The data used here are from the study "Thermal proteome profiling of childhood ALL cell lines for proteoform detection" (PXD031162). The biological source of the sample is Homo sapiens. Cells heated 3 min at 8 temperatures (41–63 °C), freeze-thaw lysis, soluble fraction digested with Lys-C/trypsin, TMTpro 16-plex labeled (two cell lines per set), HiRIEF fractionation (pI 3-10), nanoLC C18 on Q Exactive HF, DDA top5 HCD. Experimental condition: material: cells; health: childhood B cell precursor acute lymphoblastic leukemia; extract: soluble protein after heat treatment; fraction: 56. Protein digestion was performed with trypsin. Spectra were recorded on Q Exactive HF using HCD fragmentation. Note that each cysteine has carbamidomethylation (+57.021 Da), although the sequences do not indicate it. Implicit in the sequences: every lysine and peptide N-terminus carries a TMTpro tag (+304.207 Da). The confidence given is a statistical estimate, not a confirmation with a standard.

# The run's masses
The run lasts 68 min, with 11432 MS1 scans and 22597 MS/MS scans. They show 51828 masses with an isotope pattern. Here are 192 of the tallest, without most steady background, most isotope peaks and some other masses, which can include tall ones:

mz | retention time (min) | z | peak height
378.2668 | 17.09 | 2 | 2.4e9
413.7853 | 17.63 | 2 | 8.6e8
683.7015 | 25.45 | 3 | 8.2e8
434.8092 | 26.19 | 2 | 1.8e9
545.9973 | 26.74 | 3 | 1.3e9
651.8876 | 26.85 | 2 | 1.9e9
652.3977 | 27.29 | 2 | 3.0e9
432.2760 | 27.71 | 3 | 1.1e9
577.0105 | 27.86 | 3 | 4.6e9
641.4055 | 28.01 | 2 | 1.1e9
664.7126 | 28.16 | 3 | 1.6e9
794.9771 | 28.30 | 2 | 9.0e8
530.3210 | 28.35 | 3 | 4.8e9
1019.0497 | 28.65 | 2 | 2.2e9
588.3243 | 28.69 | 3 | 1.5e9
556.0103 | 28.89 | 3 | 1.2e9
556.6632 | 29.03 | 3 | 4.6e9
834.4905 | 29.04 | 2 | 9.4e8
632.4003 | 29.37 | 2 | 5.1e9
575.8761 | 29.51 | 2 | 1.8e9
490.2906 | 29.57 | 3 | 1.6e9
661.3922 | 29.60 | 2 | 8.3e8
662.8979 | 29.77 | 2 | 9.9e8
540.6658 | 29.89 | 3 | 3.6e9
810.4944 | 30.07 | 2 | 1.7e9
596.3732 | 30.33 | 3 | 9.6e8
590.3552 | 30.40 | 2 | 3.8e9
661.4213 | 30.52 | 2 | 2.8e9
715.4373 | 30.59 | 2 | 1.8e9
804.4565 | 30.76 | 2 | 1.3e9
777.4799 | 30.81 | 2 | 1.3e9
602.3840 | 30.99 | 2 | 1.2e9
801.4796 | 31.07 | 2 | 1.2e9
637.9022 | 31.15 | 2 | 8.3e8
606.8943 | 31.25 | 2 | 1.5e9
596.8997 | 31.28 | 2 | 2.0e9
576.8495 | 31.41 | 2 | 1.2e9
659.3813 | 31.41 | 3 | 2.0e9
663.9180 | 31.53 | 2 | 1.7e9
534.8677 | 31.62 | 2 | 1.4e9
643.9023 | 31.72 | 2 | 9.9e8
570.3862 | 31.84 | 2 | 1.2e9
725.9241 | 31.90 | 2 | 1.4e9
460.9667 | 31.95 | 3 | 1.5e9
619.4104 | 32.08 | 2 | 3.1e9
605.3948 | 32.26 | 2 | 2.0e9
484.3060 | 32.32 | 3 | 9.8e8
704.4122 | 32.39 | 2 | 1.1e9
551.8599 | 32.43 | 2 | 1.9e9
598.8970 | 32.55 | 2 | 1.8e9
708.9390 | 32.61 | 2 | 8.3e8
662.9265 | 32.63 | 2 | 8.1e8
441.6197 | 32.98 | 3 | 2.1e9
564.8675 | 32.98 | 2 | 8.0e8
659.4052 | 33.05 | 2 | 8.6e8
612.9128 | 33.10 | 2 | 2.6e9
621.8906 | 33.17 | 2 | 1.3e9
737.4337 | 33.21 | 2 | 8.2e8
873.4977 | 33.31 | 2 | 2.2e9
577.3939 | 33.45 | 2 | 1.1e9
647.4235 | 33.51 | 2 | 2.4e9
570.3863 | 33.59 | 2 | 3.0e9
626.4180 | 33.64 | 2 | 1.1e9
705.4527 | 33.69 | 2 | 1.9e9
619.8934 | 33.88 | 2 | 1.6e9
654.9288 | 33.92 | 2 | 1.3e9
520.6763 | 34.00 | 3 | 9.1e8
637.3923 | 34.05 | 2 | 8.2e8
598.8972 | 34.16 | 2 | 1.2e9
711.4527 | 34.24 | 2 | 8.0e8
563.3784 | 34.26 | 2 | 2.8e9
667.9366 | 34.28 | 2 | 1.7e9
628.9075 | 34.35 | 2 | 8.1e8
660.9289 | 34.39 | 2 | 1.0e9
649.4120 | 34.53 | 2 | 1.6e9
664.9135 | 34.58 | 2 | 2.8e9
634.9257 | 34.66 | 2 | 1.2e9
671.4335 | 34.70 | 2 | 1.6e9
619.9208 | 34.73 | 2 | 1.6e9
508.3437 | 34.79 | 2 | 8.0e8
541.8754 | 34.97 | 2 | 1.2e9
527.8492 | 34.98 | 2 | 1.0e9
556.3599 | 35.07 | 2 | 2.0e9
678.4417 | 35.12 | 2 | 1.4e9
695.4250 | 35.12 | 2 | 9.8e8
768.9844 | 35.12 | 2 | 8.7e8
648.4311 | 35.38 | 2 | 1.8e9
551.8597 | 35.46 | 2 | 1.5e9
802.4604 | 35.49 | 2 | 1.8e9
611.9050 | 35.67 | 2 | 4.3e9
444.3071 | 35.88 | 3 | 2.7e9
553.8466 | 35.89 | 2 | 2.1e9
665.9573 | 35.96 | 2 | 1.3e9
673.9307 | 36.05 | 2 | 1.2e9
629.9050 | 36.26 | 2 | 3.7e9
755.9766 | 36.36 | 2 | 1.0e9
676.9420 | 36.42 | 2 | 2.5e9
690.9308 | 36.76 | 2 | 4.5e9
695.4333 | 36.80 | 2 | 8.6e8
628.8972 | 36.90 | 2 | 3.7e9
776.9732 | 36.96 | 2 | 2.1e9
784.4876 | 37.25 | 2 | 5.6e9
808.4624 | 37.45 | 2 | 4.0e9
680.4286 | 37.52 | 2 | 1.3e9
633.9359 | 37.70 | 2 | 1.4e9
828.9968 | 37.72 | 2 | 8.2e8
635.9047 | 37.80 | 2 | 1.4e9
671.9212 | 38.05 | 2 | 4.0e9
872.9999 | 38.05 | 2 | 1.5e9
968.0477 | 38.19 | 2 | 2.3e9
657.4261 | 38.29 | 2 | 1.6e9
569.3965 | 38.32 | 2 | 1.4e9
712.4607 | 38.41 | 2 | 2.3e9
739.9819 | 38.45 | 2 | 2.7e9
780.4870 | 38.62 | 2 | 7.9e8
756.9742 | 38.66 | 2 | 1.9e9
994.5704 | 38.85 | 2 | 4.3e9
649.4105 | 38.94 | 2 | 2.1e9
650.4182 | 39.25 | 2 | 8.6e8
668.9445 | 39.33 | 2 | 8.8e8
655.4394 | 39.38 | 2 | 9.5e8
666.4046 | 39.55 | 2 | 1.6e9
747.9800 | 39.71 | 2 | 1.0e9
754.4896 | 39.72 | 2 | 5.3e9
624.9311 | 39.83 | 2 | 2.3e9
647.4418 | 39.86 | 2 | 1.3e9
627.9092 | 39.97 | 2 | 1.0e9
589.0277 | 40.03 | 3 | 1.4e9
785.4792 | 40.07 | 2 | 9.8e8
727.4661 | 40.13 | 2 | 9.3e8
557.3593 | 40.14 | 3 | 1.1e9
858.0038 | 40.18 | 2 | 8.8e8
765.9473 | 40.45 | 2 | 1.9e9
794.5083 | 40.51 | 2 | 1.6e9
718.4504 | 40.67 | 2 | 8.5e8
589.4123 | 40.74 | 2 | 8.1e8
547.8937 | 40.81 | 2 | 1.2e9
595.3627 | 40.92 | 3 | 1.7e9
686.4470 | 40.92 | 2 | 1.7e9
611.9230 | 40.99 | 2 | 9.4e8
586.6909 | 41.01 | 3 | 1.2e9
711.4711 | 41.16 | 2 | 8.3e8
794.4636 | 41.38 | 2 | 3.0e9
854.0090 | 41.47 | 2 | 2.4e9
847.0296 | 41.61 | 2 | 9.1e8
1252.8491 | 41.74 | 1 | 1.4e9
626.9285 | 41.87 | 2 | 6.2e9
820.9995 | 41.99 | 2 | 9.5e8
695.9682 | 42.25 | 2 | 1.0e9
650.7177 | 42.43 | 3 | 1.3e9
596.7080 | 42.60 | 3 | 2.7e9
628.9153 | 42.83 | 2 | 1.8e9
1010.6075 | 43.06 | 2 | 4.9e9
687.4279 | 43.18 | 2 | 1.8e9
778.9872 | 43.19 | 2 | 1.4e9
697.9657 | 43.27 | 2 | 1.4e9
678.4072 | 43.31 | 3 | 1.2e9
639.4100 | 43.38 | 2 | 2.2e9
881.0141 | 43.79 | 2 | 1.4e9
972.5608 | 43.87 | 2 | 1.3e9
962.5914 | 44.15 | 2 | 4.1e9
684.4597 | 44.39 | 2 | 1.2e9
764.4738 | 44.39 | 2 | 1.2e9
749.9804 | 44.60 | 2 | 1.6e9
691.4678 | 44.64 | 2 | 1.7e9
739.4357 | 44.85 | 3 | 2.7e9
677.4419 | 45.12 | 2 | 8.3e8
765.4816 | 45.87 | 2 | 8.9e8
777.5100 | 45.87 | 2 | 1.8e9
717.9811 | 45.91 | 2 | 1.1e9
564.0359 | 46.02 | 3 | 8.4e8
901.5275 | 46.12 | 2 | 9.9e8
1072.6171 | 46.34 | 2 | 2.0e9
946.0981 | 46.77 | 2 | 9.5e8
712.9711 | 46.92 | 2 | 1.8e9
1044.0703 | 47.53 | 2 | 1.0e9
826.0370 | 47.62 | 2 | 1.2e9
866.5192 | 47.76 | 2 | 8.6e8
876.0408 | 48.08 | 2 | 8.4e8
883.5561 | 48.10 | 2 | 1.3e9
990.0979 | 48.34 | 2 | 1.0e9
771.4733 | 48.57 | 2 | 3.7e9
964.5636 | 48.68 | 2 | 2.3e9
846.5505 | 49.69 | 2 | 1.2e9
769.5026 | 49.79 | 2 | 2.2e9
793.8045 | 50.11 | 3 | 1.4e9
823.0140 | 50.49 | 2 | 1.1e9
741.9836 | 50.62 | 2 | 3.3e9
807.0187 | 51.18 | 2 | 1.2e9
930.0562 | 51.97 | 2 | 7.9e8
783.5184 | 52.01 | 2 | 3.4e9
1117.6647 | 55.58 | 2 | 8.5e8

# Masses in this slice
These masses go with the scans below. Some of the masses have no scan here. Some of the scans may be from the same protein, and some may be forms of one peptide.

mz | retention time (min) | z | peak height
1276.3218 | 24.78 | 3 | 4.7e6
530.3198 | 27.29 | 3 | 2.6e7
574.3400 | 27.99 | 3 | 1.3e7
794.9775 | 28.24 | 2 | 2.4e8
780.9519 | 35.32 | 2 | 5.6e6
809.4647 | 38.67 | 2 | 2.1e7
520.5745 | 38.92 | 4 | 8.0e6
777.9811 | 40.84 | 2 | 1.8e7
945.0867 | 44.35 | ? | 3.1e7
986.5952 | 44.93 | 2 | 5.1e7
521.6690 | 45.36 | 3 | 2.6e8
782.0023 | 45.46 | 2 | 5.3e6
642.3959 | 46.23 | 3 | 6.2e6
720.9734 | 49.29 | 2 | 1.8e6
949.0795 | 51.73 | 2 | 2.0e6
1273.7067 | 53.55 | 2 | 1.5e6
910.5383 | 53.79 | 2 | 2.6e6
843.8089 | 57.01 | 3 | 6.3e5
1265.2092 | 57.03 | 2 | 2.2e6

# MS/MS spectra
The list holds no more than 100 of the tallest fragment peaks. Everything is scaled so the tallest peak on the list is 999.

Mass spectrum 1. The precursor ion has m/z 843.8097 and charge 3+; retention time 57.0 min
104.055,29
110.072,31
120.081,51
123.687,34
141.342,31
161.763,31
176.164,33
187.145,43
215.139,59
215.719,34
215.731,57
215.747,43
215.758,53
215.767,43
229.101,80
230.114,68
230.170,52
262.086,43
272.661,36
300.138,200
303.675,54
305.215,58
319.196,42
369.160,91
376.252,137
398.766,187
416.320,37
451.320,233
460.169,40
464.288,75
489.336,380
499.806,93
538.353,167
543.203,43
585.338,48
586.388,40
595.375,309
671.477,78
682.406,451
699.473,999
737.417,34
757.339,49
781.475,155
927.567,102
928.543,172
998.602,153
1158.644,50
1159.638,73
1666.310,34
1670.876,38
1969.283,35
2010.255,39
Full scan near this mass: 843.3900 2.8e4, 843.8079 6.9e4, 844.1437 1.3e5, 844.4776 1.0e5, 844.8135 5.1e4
Peak assignments:
ion	m/z
y1+ +K	451.320
y2+ +S	538.353
y3+ +G	595.375
y4+ +S	682.406
y5+ +V	781.475
y6+ +F	928.543
b1+ +A	376.252
b2+ +L	489.336
b3+ +P	586.388
b4+ +L	699.473
b6+ +PM	927.567
b7+ +A	998.602
b8+ +C	1158.644
a4+	671.477
internal TL-CO	187.145
internal TL	215.139
internal PM	229.101
internal TQ	230.114
internal CT	262.086
internal PMA	300.138
internal PMAC	460.169
immonium M	104.055
immonium F	120.081
intact tag	305.215
Ranking:
1. ALPLPMACTLTQFVSGSK - 99%

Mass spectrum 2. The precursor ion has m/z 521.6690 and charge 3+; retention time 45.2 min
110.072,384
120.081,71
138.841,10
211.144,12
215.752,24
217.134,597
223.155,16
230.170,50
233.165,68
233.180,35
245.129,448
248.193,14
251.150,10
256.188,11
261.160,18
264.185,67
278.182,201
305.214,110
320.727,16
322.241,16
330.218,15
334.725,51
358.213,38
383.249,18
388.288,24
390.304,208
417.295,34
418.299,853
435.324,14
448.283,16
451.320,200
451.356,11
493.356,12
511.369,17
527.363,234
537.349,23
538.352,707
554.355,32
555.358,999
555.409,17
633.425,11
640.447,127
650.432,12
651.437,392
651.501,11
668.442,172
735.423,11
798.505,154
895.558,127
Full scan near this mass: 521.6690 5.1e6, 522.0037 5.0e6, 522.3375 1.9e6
Peak assignments:
ion	m/z
y1+ +K	451.320
y2+ +S	538.352
y3+ +I	651.437
y4+ +F	798.505
y5+ +P	895.558
y5++	448.283
b1+ +I	418.299
b2+ +H	555.358
b2++	278.182
b3+ +I	668.442
b3++	334.725
b4++ +P	383.249
y3-H2O+	633.425
b2-H2O+	537.349
b3-H2O+	650.432
a1+	390.304
a2+	527.363
a3+	640.447
internal IP	211.144
internal PF-CO	217.134
internal HI-CO	223.155
internal FI-CO	233.165
internal PF	245.129
internal HI	251.150
internal FI	261.160
internal IPF	358.213
immonium H	110.072
immonium F	120.081
intact tag	305.214
Ranking:
1. IHIPFISK - 99%

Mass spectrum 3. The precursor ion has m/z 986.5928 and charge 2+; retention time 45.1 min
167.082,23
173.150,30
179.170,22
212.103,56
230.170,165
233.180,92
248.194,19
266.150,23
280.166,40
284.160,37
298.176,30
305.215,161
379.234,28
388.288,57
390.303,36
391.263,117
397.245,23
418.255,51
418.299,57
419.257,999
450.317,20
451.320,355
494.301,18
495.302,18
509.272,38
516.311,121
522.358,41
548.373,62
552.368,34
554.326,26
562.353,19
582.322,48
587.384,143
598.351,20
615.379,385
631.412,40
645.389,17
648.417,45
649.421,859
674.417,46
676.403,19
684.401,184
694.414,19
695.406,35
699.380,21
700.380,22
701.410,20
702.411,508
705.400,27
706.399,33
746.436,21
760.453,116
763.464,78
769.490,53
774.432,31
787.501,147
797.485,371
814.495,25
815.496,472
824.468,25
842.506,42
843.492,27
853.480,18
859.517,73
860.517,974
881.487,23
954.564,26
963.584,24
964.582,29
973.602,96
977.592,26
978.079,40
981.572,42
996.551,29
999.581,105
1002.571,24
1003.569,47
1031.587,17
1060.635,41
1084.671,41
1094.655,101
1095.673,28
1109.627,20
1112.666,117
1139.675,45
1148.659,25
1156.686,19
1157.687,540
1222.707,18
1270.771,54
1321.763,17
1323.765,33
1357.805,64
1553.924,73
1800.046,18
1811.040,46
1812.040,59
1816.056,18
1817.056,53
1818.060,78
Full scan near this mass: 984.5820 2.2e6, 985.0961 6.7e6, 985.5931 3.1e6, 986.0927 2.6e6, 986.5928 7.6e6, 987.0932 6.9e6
Peak assignments:
ion	m/z
y1+ +K	451.320
y2+ +T	552.368
y3+ +P	649.421
y4+ +N	763.464
y5+ +P	860.517
y6+ +L	973.602
y7+ +S	1060.635
y8+ +P	1157.687
y9+ +L	1270.771
y10+ +S	1357.805
y12+ +PV	1553.924
b1+ +N	419.257
b2+ +P	516.311
b3+ +V	615.379
b4+ +S	702.411
b5+ +L	815.496
b7+ +PS	999.581
b8+ +L	1112.666
b10+ +PN	1323.765
y3-H2O+	631.412
y4-NH3+	746.436
y5-H2O+	842.506
y5-NH3+	843.492
y8-H2O+	1139.675
b3-NH3+	598.351
b4-H2O+	684.401
b5-H2O+	797.485
b7-H2O+	981.572
b8-H2O+	1094.655
a1+	391.263
a3+	587.384
a4+	674.417
a5+	787.501
a8+	1084.671
precursor-H2O++	977.592
precursor-NH3++	978.079
internal PN	212.103
internal PVS-H2O	266.150
internal SLP-H2O	280.166
internal PVS	284.160
internal SLP	298.176
internal PVSL	397.245
internal PVSLP	494.301
internal PSLPN	509.272
intact tag	305.215
Ranking:
1. NPVSLPSLPNPTK - 99%

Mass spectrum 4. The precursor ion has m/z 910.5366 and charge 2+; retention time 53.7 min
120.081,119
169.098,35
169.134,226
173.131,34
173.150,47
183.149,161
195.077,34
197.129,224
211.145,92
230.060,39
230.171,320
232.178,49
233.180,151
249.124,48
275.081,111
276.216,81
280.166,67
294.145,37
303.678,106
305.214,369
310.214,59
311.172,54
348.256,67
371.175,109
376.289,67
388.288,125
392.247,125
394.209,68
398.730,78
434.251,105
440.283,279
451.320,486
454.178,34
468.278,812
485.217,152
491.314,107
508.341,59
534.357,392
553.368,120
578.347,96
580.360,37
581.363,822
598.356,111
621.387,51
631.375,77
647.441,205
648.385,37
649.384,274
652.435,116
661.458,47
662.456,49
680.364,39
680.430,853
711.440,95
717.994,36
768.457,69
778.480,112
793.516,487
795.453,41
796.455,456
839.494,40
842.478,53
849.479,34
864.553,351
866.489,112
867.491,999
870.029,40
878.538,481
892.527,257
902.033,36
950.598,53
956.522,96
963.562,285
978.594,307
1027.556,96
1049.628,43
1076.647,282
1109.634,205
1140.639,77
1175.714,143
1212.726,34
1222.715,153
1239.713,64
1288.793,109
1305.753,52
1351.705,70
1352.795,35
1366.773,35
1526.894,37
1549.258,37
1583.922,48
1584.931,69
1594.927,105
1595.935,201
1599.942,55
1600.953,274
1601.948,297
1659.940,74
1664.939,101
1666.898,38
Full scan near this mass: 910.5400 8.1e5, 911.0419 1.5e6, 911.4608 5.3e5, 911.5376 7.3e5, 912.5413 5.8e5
Peak assignments:
ion	m/z
y1+ +K	451.320
y2+ +M(+15.99)	598.356
y3+ +L	711.440
y4+ +M	842.478
y5+ +N	956.522
y6+ +A	1027.556
y7+ +L	1140.639
y8+ +V	1239.713
y9+ +L	1352.795
b1+ +Y	468.278
b2+ +L	581.363
b3+ +V	680.430
b4+ +L	793.516
b5+ +A	864.553
b6+ +N	978.594
b7+ +M	1109.634
b8+ +L	1222.715
y2-CH4SO+	534.357
y3-CH4SO+	647.441
y4-CH4SO+	778.480
y5-CH4SO+	892.527
y6-CH4SO+	963.562
y7-CH4SO+	1076.647
y8-CH4SO+	1175.714
y9-CH4SO+	1288.793
b9-CH4SO+	1305.753
a1+	440.283
a2+	553.368
a3+	652.435
a6+	950.598
precursor-CH4SO++	878.538
intact tag	305.214
Ranking:
1. YLVLANMLM(+15.99)K - 99%

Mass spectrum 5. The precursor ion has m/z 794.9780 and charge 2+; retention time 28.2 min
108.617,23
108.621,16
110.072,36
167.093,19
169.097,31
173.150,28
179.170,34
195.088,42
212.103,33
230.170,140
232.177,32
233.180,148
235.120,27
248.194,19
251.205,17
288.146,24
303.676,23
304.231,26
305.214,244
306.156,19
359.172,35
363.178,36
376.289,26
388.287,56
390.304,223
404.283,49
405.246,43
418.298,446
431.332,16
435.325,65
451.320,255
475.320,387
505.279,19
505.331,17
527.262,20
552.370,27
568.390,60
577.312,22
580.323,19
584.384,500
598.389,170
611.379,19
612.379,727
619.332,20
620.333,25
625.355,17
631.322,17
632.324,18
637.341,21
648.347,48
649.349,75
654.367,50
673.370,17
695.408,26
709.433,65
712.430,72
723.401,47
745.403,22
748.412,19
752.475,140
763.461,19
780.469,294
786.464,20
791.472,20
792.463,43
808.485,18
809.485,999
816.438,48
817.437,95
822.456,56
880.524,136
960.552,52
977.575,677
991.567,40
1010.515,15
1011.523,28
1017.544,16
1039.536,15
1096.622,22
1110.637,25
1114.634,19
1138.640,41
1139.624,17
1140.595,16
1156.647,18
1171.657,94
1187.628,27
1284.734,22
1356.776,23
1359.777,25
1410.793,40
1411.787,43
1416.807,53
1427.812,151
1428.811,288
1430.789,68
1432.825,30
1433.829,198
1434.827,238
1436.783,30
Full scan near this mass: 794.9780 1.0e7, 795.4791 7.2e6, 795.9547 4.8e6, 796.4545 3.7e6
Peak assignments:
ion	m/z
y1+ +K	451.320
y2+ +F	598.389
y3+ +N	712.430
y4+ +P	809.485
y4++	405.246
y5+ +A	880.524
y6+ +P	977.575
y7+ +H	1114.634
y8+ +G	1171.657
b1+ +I	418.298
b2+ +G	475.320
b3+ +H	612.379
b4+ +P	709.433
b5+ +A	780.469
b7+ +PN	991.567
b8+ +F	1138.640
y3-NH3+	695.408
y4-H2O+	791.472
y4-NH3+	792.463
y6-NH3+	960.552
a1+	390.304
a3+	584.384
a5+	752.475
a8+	1110.637
precursor-NH3++	786.464
internal GH-CO	167.093
internal PA	169.097
internal GH	195.088
internal PN	212.103
internal HP	235.120
internal HPA	306.156
internal PNF	359.172
internal GHPA	363.178
internal PAPNF	527.262
immonium H	110.072
intact tag	305.214
Ranking:
1. IGHPAPNFK - 99%
Another precursor seems to contribute: VTSMSTQTK [z=2] - b2+ 505.331, y2+ 552.370, b4+ 723.401, b7+ 1039.536, b8+ 1140.595, y8+ 1187.628

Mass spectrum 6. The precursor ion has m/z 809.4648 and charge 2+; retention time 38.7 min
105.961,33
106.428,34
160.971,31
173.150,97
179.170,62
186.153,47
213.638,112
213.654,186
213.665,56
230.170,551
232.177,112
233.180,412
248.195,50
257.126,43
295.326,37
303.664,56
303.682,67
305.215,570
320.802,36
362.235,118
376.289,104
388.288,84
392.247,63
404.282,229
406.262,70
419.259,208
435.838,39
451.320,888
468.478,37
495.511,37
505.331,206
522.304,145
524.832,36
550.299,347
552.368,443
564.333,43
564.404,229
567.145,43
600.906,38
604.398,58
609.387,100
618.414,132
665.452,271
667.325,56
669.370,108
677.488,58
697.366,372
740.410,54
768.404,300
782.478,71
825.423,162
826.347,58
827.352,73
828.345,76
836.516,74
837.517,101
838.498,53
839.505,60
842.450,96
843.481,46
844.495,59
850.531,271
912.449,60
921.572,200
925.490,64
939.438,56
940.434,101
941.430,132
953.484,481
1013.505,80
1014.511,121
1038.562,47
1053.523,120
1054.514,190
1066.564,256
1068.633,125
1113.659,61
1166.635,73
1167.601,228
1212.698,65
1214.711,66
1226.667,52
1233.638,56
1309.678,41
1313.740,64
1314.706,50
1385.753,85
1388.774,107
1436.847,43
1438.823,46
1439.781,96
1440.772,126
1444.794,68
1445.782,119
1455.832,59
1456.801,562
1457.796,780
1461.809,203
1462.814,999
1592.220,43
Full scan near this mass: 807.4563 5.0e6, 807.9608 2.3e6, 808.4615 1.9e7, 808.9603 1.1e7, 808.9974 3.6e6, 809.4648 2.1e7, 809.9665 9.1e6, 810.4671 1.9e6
Peak assignments:
ion	m/z
y1+ +K	451.320
y2+ +T	552.368
y3+ +L	665.452
y5+ +GQ	850.531
y6+ +A	921.572
y7+ +F	1068.633
b1+ +G	362.235
b2+ +G	419.259
b3+ +M	550.299
b4+ +F	697.366
b5+ +A	768.404
b6+ +G	825.423
b7+ +Q	953.484
b8+ +L	1066.564
a3+	522.304
a4+	669.370
a5+	740.410
a7+	925.490
internal AGQ	257.126
intact tag	305.215
Ranking:
1. GGMFAGQLTK - 99%

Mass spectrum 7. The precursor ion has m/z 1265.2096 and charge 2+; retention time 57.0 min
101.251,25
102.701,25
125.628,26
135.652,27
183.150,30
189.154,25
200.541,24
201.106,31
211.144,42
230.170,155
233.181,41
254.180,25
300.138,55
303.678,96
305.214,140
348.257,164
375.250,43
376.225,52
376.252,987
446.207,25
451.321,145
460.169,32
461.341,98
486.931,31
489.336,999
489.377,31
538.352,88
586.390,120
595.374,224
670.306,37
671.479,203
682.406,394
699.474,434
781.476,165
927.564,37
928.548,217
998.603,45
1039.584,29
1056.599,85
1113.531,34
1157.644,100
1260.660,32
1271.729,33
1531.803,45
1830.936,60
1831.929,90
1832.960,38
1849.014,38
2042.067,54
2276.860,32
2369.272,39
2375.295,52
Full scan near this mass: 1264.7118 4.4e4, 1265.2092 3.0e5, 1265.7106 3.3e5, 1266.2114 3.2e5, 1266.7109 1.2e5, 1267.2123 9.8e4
The same neutral mass as scan 1, in a different charge state and at about the same time. Recurring here: that scan's b6+, b7+, y1+, y2+, y3+, y4+, y5+ and y6+.
Peak assignments:
ion	m/z
y1+ +K	451.321
y2+ +S	538.352
y3+ +G	595.374
y4+ +S	682.406
y5+ +V	781.476
y6+ +F	928.548
y7+ +Q	1056.599
y8+ +T	1157.644
y11+ +CTL	1531.803
y14+ +PMA	1830.936
b1+ +A	376.252
b2+ +L	489.336
b3+ +P	586.390
b4+ +L	699.474
b6+ +PM	927.564
b7+ +A	998.603
y7-NH3+	1039.584
a1+	348.257
a2+	461.341
a4+	671.479
internal LP-CO	183.150
internal LP	211.144
internal PMA	300.138
internal ACTL	446.207
internal PMAC	460.169
internal PLPMAC	670.306
intact tag	305.214
y14+ M+1	1831.929
Ranking:
1. ALPLPMACTLTQFVSGSK - 99%

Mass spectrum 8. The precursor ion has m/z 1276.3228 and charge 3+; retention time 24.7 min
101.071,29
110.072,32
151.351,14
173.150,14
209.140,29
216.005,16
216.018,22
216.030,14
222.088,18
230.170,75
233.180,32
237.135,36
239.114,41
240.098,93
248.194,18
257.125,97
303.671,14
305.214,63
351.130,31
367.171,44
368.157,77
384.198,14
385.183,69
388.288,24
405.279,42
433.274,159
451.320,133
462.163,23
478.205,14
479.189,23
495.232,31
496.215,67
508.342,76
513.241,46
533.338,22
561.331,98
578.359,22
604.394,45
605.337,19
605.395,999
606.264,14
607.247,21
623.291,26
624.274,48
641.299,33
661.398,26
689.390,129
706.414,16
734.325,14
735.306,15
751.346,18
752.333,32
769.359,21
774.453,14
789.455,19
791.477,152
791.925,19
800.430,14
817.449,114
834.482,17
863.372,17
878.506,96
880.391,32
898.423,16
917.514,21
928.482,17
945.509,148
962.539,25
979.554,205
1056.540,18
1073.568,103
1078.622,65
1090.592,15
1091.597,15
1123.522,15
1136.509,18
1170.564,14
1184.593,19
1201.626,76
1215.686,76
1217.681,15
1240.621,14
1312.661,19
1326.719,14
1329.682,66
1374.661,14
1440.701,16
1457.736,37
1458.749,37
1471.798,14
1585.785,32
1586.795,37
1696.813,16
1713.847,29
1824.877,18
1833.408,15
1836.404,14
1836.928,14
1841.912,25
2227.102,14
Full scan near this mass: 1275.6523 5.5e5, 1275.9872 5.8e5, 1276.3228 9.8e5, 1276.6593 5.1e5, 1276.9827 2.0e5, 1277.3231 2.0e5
Peak assignments:
ion	m/z
y1+ +K	451.320
y2+ +G	508.342
y3+ +P	605.395
y4+ +W	791.477
y5+ +S	878.506
y6+ +T	979.554
y7+ +V	1078.622
y8+ +H	1215.686
y10+ +QQ	1471.798
y11++ +Q	800.430
b1+ +Q	433.274
b2+ +Q	561.331
b3+ +Q	689.390
b4+ +Q	817.449
b5+ +Q	945.509
b6+ +Q	1073.568
b7+ +Q	1201.626
b8+ +Q	1329.682
b9+ +Q	1457.736
b11+ +QQ	1713.847
b12+ +Q	1841.912
b19++	1374.661
y4-NH3+	774.453
y9-NH3+	1326.719
y11-NH3++	791.925
y18-NH3++	1240.621
b5-NH3+	928.482
b6-NH3+	1056.540
b7-NH3+	1184.593
b8-NH3+	1312.661
b12-NH3+	1824.877
a1+	405.279
a2+	533.338
a3+	661.398
a4+	789.455
a5+	917.514
internal HV-CO	209.140
internal HV	237.135
internal QQ	257.125
internal QQQ	385.183
internal QQQQ	513.241
immonium Q	101.071
immonium H	110.072
intact tag	305.214
b9+ M+1	1458.749
Ranking:
1. QQQQQQQQQQQQQQQ(+0.98)QQQHVTSWPGK via the M+1 peak - 30%
2. QQQQQQQQQQQQQQ(+0.98)QQQQHVTSWPGK via the M+1 peak - 30%
3. QQQQQQQQQQQQQQQQ(+0.98)QQHVTSWPGK via the M+1 peak - 10%
4. QQQQQQQQQQQQQQQQQQHVTSWPGK via the M+2 peak - 10%
5. other - 20%
Either deamidation, or the instrument picked a heavier isotope.

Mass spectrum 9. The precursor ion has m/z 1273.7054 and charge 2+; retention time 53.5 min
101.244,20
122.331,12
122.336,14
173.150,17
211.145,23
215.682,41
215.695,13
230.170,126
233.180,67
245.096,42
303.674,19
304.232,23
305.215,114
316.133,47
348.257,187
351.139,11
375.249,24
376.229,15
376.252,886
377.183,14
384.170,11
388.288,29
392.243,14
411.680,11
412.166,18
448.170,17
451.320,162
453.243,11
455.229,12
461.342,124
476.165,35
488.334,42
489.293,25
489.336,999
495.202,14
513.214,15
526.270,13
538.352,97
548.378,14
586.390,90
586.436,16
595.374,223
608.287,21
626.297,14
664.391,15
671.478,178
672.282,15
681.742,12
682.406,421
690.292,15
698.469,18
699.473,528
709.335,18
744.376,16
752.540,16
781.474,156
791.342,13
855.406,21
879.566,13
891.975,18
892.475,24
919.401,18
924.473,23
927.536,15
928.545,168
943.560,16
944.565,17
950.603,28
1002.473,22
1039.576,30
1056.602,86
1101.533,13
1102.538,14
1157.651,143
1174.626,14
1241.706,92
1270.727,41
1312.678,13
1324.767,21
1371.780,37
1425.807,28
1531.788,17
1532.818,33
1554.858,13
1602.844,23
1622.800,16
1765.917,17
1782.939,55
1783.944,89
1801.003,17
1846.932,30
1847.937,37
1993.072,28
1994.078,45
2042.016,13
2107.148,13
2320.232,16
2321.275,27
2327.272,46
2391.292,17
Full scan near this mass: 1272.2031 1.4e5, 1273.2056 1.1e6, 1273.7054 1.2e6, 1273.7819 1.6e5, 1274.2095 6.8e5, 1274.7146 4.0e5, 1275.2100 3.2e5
Peak assignments:
ion	m/z
y1+ +K	451.320
y2+ +S	538.352
y3+ +G	595.374
y4+ +S	682.406
y5+ +V	781.474
y6+ +F	928.545
y7+ +Q	1056.602
y8+ +T	1157.651
y9+ +L	1270.727
y10+ +T	1371.780
y12+ +AC	1602.844
y14+ +PM(+15.99)	1846.932
b1+ +A	376.252
b2+ +L	489.336
b3+ +P	586.390
b4+ +L	699.473
b6+ +PM(+15.99)	943.560
b8+ +AC	1174.626
y4-H2O+	664.391
y7-NH3+	1039.576
y14-CH4SO+	1782.939
y16-CH4SO+	1993.072
b6-CH4SO+	879.566
b7-CH4SO+	950.603
b10-CH4SO+	1324.767
b11-CH4SO+	1425.807
a1+	348.257
a2+	461.342
a4+	671.478
internal LP	211.145
internal PM(+15.99)	245.096
internal PM(+15.99)A	316.133
internal TQF	377.183
internal PLPM(+15.99)	455.229
internal PM(+15.99)AC	476.165
internal PLPM(+15.99)A	526.270
internal PM(+15.99)ACTL	690.292
intact tag	305.215
b6+ M+1	944.565
y14-CH4SO+ M+1	1783.944
y14+ M+1	1847.937
y16-CH4SO+ M+1	1994.078
Ranking:
1. ALPLPM(+15.99)ACTLTQFVSGSK via the M+1 peak - 99%

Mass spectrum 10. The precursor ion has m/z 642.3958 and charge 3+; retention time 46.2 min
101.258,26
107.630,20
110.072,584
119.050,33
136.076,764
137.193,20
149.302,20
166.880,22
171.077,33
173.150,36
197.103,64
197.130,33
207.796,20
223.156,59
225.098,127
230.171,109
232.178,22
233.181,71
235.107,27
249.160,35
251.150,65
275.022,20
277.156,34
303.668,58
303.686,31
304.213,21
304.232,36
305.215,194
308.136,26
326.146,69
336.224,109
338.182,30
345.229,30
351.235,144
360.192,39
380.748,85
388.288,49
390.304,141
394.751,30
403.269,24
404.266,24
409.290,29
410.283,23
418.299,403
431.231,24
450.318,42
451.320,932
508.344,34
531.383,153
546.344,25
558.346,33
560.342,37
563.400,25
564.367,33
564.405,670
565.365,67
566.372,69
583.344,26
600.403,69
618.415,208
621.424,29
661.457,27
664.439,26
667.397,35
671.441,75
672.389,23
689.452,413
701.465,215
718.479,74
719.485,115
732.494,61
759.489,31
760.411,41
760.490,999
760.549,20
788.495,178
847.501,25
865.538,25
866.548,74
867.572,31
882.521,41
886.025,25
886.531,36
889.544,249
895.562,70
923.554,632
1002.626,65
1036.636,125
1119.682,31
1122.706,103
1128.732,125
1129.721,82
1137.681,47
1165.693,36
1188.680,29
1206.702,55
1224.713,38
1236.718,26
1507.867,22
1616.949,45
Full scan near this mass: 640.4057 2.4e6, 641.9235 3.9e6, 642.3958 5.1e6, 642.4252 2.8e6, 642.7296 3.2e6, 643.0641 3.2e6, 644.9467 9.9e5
Peak assignments:
ion	m/z
y1+ +K	451.320
y2+ +L	564.405
y3+ +H	701.465
y3++	351.235
y4+ +S	788.495
y4++	394.751
y5+ +T	889.544
y6+ +I	1002.626
y7+ +Y	1165.693
y7++	583.344
y8+ +A	1236.718
b1+ +L	418.299
b2+ +L	531.383
b3+ +S	618.415
b4+ +A	689.452
b5+ +A	760.490
b6+ +Y	923.554
b7+ +I	1036.636
b8+ +T	1137.681
b9+ +S	1224.713
b3-H2O+	600.403
b4-H2O+	671.441
b8-H2O+	1119.682
b9-H2O+	1206.702
b10-H2O++	672.389
a1+	390.304
a4+	661.457
a5+	732.494
a6+	895.562
internal SH-CO	197.103
internal HL-CO	223.156
internal SH	225.098
internal AY	235.107
internal YI-CO	249.160
internal HL	251.150
internal YI	277.156
internal TSH-H2O	308.136
internal TSH	326.146
internal SHL	338.182
immonium H	110.072
immonium Y	136.076
intact tag	305.215
Ranking:
1. LLSAAYITSHLK - 99%

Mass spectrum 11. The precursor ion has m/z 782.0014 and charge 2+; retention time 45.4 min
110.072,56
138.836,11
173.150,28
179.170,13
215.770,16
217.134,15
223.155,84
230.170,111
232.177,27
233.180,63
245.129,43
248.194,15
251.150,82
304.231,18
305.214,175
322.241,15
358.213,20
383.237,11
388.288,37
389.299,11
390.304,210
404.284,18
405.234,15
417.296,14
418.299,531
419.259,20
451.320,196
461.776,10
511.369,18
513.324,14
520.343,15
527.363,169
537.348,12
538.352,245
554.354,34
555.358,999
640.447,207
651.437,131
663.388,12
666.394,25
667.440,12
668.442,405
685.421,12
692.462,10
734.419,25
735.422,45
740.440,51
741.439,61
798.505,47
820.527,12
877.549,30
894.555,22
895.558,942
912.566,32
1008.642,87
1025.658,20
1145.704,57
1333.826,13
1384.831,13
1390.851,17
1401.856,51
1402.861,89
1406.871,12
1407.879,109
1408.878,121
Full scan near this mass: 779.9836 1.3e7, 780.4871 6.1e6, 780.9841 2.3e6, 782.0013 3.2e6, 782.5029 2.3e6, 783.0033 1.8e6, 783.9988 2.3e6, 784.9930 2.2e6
The same neutral mass as scan 2, in a different charge state and at about the same time. Recurring here: that scan's b1+, b2+, b3+, y1+, y2+, y3+, y4+ and y5+.
Peak assignments:
ion	m/z
y1+ +K	451.320
y2+ +S	538.352
y3+ +I	651.437
y4+ +F	798.505
y5+ +P	895.558
y6+ +I	1008.642
y7+ +H	1145.704
b1+ +I	418.299
b2+ +H	555.358
b3+ +I	668.442
b5+ +PF	912.566
b6++ +I	513.324
y2-H2O+	520.343
y5-H2O+	877.549
b2-H2O+	537.348
b5-H2O+	894.555
a1+	390.304
a2+	527.363
a3+	640.447
internal PF-CO	217.134
internal HI-CO	223.155
internal PF	245.129
internal HI	251.150
internal IPF	358.213
immonium H	110.072
intact tag	305.214
Ranking:
1. IHIPFISK - 99%

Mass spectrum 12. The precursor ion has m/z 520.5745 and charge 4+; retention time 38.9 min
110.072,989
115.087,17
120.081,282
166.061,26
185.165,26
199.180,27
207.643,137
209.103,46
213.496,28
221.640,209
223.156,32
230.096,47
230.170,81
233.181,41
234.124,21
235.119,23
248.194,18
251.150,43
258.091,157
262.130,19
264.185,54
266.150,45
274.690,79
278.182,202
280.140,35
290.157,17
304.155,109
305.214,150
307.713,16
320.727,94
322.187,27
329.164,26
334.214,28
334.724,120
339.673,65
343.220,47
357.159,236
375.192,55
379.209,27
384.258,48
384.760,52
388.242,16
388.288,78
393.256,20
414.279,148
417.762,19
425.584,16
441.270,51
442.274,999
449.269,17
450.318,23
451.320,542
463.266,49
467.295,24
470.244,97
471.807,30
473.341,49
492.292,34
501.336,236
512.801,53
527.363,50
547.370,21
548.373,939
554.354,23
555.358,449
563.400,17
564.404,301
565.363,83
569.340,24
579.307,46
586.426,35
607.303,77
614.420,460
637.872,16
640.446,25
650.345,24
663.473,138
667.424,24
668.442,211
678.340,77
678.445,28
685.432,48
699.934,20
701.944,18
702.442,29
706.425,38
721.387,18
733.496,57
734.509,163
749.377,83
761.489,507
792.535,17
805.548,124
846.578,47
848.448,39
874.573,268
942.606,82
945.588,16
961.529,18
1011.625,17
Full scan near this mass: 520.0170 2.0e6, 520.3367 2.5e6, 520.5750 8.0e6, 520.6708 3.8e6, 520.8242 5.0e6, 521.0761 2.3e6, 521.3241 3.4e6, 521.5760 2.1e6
Peak assignments:
ion	m/z
y1+ +K	451.320
y2+ +L	564.404
y3+ +V	663.473
y4+ +A	734.509
y5+ +A	805.548
y6+ +H	942.606
y6++	471.807
y10++	706.425
b1+ +H	442.274
b1++	221.640
b2+ +L	555.358
b2++	278.182
b3+ +L	668.442
b3++	334.724
b5++ +PC	463.266
b6++ +V	512.801
b7++ +I	569.340
b8++ +H	637.872
b8+++	425.584
a1+	414.279
a2+	527.363
a3+	640.446
internal HA	209.103
internal IH-CO	223.156
internal PC-CO	230.096
internal IH	251.150
internal PC	258.091
internal HAA	280.140
internal IHA	322.187
internal PCV	357.159
internal HAAV	379.209
internal LPCV	470.244
internal PCVIH	607.303
internal PCVIHA	678.340
immonium H	110.072
intact tag	305.214
Ranking:
1. HLLPCVIHAAVLK - 99%

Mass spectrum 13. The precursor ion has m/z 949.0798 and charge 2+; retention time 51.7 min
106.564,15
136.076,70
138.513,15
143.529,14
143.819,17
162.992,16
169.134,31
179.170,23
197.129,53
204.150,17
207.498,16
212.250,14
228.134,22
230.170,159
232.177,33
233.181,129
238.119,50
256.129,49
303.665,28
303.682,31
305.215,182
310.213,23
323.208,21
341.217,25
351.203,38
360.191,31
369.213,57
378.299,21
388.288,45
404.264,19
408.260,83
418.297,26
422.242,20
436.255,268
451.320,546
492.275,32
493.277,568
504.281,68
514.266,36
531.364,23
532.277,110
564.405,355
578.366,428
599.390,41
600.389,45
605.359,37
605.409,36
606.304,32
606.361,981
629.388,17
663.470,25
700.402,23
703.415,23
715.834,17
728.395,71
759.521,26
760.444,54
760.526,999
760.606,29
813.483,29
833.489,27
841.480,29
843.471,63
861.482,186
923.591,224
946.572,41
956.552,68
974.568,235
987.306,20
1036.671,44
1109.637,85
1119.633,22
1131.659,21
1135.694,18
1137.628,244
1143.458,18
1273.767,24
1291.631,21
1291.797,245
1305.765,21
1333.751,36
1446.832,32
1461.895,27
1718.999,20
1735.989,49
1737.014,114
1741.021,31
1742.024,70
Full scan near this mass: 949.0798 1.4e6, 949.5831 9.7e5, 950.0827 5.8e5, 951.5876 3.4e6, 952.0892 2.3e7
Peak assignments:
ion	m/z
y1+ +K	451.320
y2+ +I	564.405
y3+ +V	663.470
y4+ +P	760.526
y5+ +Y	923.591
y6+ +L	1036.671
y9+ +PGT	1291.797
y11+ +GL	1461.895
b1+ +M	436.255
b2+ +G	493.277
b3+ +L	606.361
b4+ +P	703.415
b6+ +GT	861.482
b7+ +L	974.568
b8+ +Y	1137.628
b10+ +PV	1333.751
b11+ +I	1446.832
b6-H2O+	843.471
b7-H2O+	956.552
a1+	408.260
a3+	578.366
a6+	833.489
a7+	946.572
a8+	1109.637
a10+	1305.765
internal PV-CO	169.134
internal PV	197.129
internal PGT-H2O	238.119
internal PGT	256.129
internal PVI	310.213
internal YPV	360.191
internal LPGT	369.213
internal PGTLY	532.277
immonium Y	136.076
intact tag	305.215
Ranking:
1. MGLPGTLYPVIK - 99%

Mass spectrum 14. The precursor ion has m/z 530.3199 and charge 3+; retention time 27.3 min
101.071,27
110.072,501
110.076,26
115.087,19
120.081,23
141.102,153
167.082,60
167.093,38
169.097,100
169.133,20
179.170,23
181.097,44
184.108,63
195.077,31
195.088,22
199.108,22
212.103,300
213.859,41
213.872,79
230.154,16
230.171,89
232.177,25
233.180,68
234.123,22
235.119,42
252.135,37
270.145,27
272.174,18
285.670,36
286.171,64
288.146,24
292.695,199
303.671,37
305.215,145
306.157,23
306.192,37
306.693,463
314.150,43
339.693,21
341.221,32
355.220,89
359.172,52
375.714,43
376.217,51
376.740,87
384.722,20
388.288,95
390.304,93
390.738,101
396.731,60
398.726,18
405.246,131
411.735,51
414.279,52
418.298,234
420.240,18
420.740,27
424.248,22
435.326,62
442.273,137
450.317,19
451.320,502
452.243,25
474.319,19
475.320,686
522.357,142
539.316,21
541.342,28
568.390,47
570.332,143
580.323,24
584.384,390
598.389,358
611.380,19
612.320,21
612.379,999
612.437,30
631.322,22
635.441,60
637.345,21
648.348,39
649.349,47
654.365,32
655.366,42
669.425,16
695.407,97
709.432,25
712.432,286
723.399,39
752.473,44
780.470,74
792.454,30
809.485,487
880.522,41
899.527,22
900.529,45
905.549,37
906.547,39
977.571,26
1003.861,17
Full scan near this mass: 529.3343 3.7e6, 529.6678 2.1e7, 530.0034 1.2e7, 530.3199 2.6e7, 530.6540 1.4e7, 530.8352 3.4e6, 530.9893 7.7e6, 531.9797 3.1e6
The same neutral mass as scan 5, in a different charge state. Recurring here: that scan's b5+, y1+, y2+, y3+, y4+, y4++, y5+ and y6+.
Peak assignments:
ion	m/z
y1+ +K	451.320
y2+ +F	598.389
y3+ +N	712.432
y4+ +P	809.485
y4++	405.246
y5+ +A	880.522
y6+ +P	977.571
b1+ +I	418.298
b2+ +G	475.320
b3+ +H	612.379
b3++	306.693
b4+ +P	709.432
b4++	355.220
b5+ +A	780.470
b5++	390.738
y3-NH3+	695.407
y4-NH3+	792.454
y4-NH3++	396.731
a1+	390.304
a3+	584.384
a5+	752.473
internal PA-CO	141.102
internal GH-CO	167.093
internal PA	169.097
internal PN-CO	184.108
internal GH	195.088
internal PN	212.103
internal HP	235.119
internal HPA	306.157
internal PNF	359.172
immonium H	110.072
immonium F	120.081
intact tag	305.215
Ranking:
1. IGHPAPNFK - 99%

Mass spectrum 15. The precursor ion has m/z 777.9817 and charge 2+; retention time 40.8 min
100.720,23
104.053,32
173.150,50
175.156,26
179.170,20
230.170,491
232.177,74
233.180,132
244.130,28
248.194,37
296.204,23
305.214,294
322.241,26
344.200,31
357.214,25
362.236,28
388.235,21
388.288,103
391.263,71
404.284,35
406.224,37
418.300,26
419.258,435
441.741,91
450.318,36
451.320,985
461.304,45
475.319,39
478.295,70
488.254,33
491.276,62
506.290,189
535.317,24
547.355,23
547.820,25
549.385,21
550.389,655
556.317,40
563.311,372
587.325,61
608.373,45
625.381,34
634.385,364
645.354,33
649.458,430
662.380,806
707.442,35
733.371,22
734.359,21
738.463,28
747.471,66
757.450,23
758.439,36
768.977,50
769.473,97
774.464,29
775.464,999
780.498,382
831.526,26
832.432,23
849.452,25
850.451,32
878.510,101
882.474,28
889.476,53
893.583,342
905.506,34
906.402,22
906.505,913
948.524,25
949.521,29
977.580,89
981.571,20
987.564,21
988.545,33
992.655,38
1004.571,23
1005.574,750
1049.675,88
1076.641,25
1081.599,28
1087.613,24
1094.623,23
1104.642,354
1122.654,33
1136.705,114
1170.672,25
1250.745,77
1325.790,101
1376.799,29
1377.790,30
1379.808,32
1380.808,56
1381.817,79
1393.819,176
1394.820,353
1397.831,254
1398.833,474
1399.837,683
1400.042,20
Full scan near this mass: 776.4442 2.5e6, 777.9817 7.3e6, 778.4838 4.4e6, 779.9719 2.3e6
Peak assignments:
ion	m/z
y1+ +K	451.320
y2+ +V	550.389
y3+ +V	649.458
y4+ +M	780.498
y5+ +L	893.583
y6+ +V	992.655
y7+ +G	1049.675
y8+ +S	1136.705
b1+ +N	419.258
b2+ +S	506.290
b3+ +G	563.311
b4+ +V	662.380
b5+ +L	775.464
b6+ +M	906.505
b7+ +V	1005.574
b8+ +V	1104.642
b4-NH3+	645.354
b5-H2O+	757.450
b5-NH3+	758.439
b6-NH3+	889.476
b7-H2O+	987.564
b7-NH3+	988.545
b8-NH3+	1087.613
a1+	391.263
a2+	478.295
a3+	535.317
a4+	634.385
a5+	747.471
a6+	878.510
a7+	977.580
a8+	1076.641
precursor-H2O++	768.977
precursor-NH3++	769.473
internal SGV	244.130
internal VLM	344.200
internal SGVL	357.214
immonium M	104.053
intact tag	305.214
Ranking:
1. NSGVLMVVK - 99%

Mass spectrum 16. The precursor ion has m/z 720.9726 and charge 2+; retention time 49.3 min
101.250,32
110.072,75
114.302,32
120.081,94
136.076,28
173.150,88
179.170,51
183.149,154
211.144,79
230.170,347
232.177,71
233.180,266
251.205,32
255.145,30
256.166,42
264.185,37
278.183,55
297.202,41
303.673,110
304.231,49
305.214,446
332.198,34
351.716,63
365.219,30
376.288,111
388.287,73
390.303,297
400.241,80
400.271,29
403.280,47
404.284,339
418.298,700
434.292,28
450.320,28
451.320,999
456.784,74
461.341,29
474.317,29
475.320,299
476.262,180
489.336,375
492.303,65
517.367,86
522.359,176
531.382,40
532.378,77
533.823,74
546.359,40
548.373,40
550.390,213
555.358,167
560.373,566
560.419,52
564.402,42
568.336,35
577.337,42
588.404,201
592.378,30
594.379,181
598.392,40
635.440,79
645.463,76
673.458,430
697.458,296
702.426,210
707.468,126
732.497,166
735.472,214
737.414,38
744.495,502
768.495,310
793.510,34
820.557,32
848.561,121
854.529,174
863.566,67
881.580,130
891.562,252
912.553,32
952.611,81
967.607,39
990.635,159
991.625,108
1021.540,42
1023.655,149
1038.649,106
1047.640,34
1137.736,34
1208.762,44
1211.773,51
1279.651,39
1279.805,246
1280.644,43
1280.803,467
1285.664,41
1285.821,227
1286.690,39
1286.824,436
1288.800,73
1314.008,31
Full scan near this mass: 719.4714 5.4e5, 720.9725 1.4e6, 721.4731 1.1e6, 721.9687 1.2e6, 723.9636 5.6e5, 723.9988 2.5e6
Peak assignments:
ion	m/z
y1+ +K	451.320
y2+ +V	550.390
y3+ +F	697.458
y4+ +A	768.495
y5+ +I	881.580
y6+ +A	952.611
y7+ +A	1023.655
b1+ +L	418.298
b2+ +A	489.336
b3+ +A	560.373
b4+ +I	673.458
b5+ +A	744.495
b6+ +F	891.562
b7+ +V	990.635
y1-NH3+	434.292
a1+	390.303
a2+	461.341
a3+	532.378
a4+	645.463
a6+	863.566
internal AAI	256.166
internal IAF	332.198
immonium F	120.081
intact tag	305.214
Ranking:
1. LAAIAFVK - 99%

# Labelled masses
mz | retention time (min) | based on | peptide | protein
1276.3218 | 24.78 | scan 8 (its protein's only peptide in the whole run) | QQQQQQQQQQQQQQQ(+0.98)QQQHVTSWPGK via the M+1 peak (only a guess) | VEZF1, if the peptide is right (rests on one peptide)
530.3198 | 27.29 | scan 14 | IGHPAPNFK | PRDX1
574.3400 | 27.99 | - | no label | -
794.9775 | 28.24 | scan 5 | IGHPAPNFK | PRDX1
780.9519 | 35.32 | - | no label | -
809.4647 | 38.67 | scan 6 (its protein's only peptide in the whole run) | GGMFAGQLTK | ACP6 (rests on one peptide)
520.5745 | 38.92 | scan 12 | HLLPCVIHAAVLK | RAB3GAP1
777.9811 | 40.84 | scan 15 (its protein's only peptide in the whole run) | NSGVLMVVK | CMC1 (rests on one peptide)
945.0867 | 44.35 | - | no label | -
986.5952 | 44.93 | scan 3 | NPVSLPSLPNPTK | ATF7IP
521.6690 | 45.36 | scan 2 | IHIPFISK | COPS2
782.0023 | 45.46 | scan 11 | IHIPFISK | COPS2
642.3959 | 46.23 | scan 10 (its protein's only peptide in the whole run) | LLSAAYITSHLK | VEZF1 (rests on one peptide)
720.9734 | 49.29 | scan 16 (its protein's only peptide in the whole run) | LAAIAFVK | FHIP2A (or a close relative) (rests on one peptide)
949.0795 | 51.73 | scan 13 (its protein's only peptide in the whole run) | MGLPGTLYPVIK | IKZF1 (rests on one peptide)
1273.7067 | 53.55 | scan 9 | ALPLPM(+15.99)ACTLTQFVSGSK via the M+1 peak | ATF7IP
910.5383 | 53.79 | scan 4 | YLVLANMLM(+15.99)K | COPS2
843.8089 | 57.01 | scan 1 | ALPLPMACTLTQFVSGSK | ATF7IP
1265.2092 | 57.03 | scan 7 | ALPLPMACTLTQFVSGSK | ATF7IP

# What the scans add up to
- Scans 1, 3, 7 and 9: 2 peptides of Activating transcription factor 7-interacting protein 1 (ATF7IP, Q6VMQ6). These scans cover residues 831-843 and 1221-1238 of its 1270 residues.
- Scans 2, 4 and 11: 2 peptides of COP9 signalosome complex subunit 2 (COPS2, P61201). These scans cover residues 279-288 and 369-376 of its 443 residues.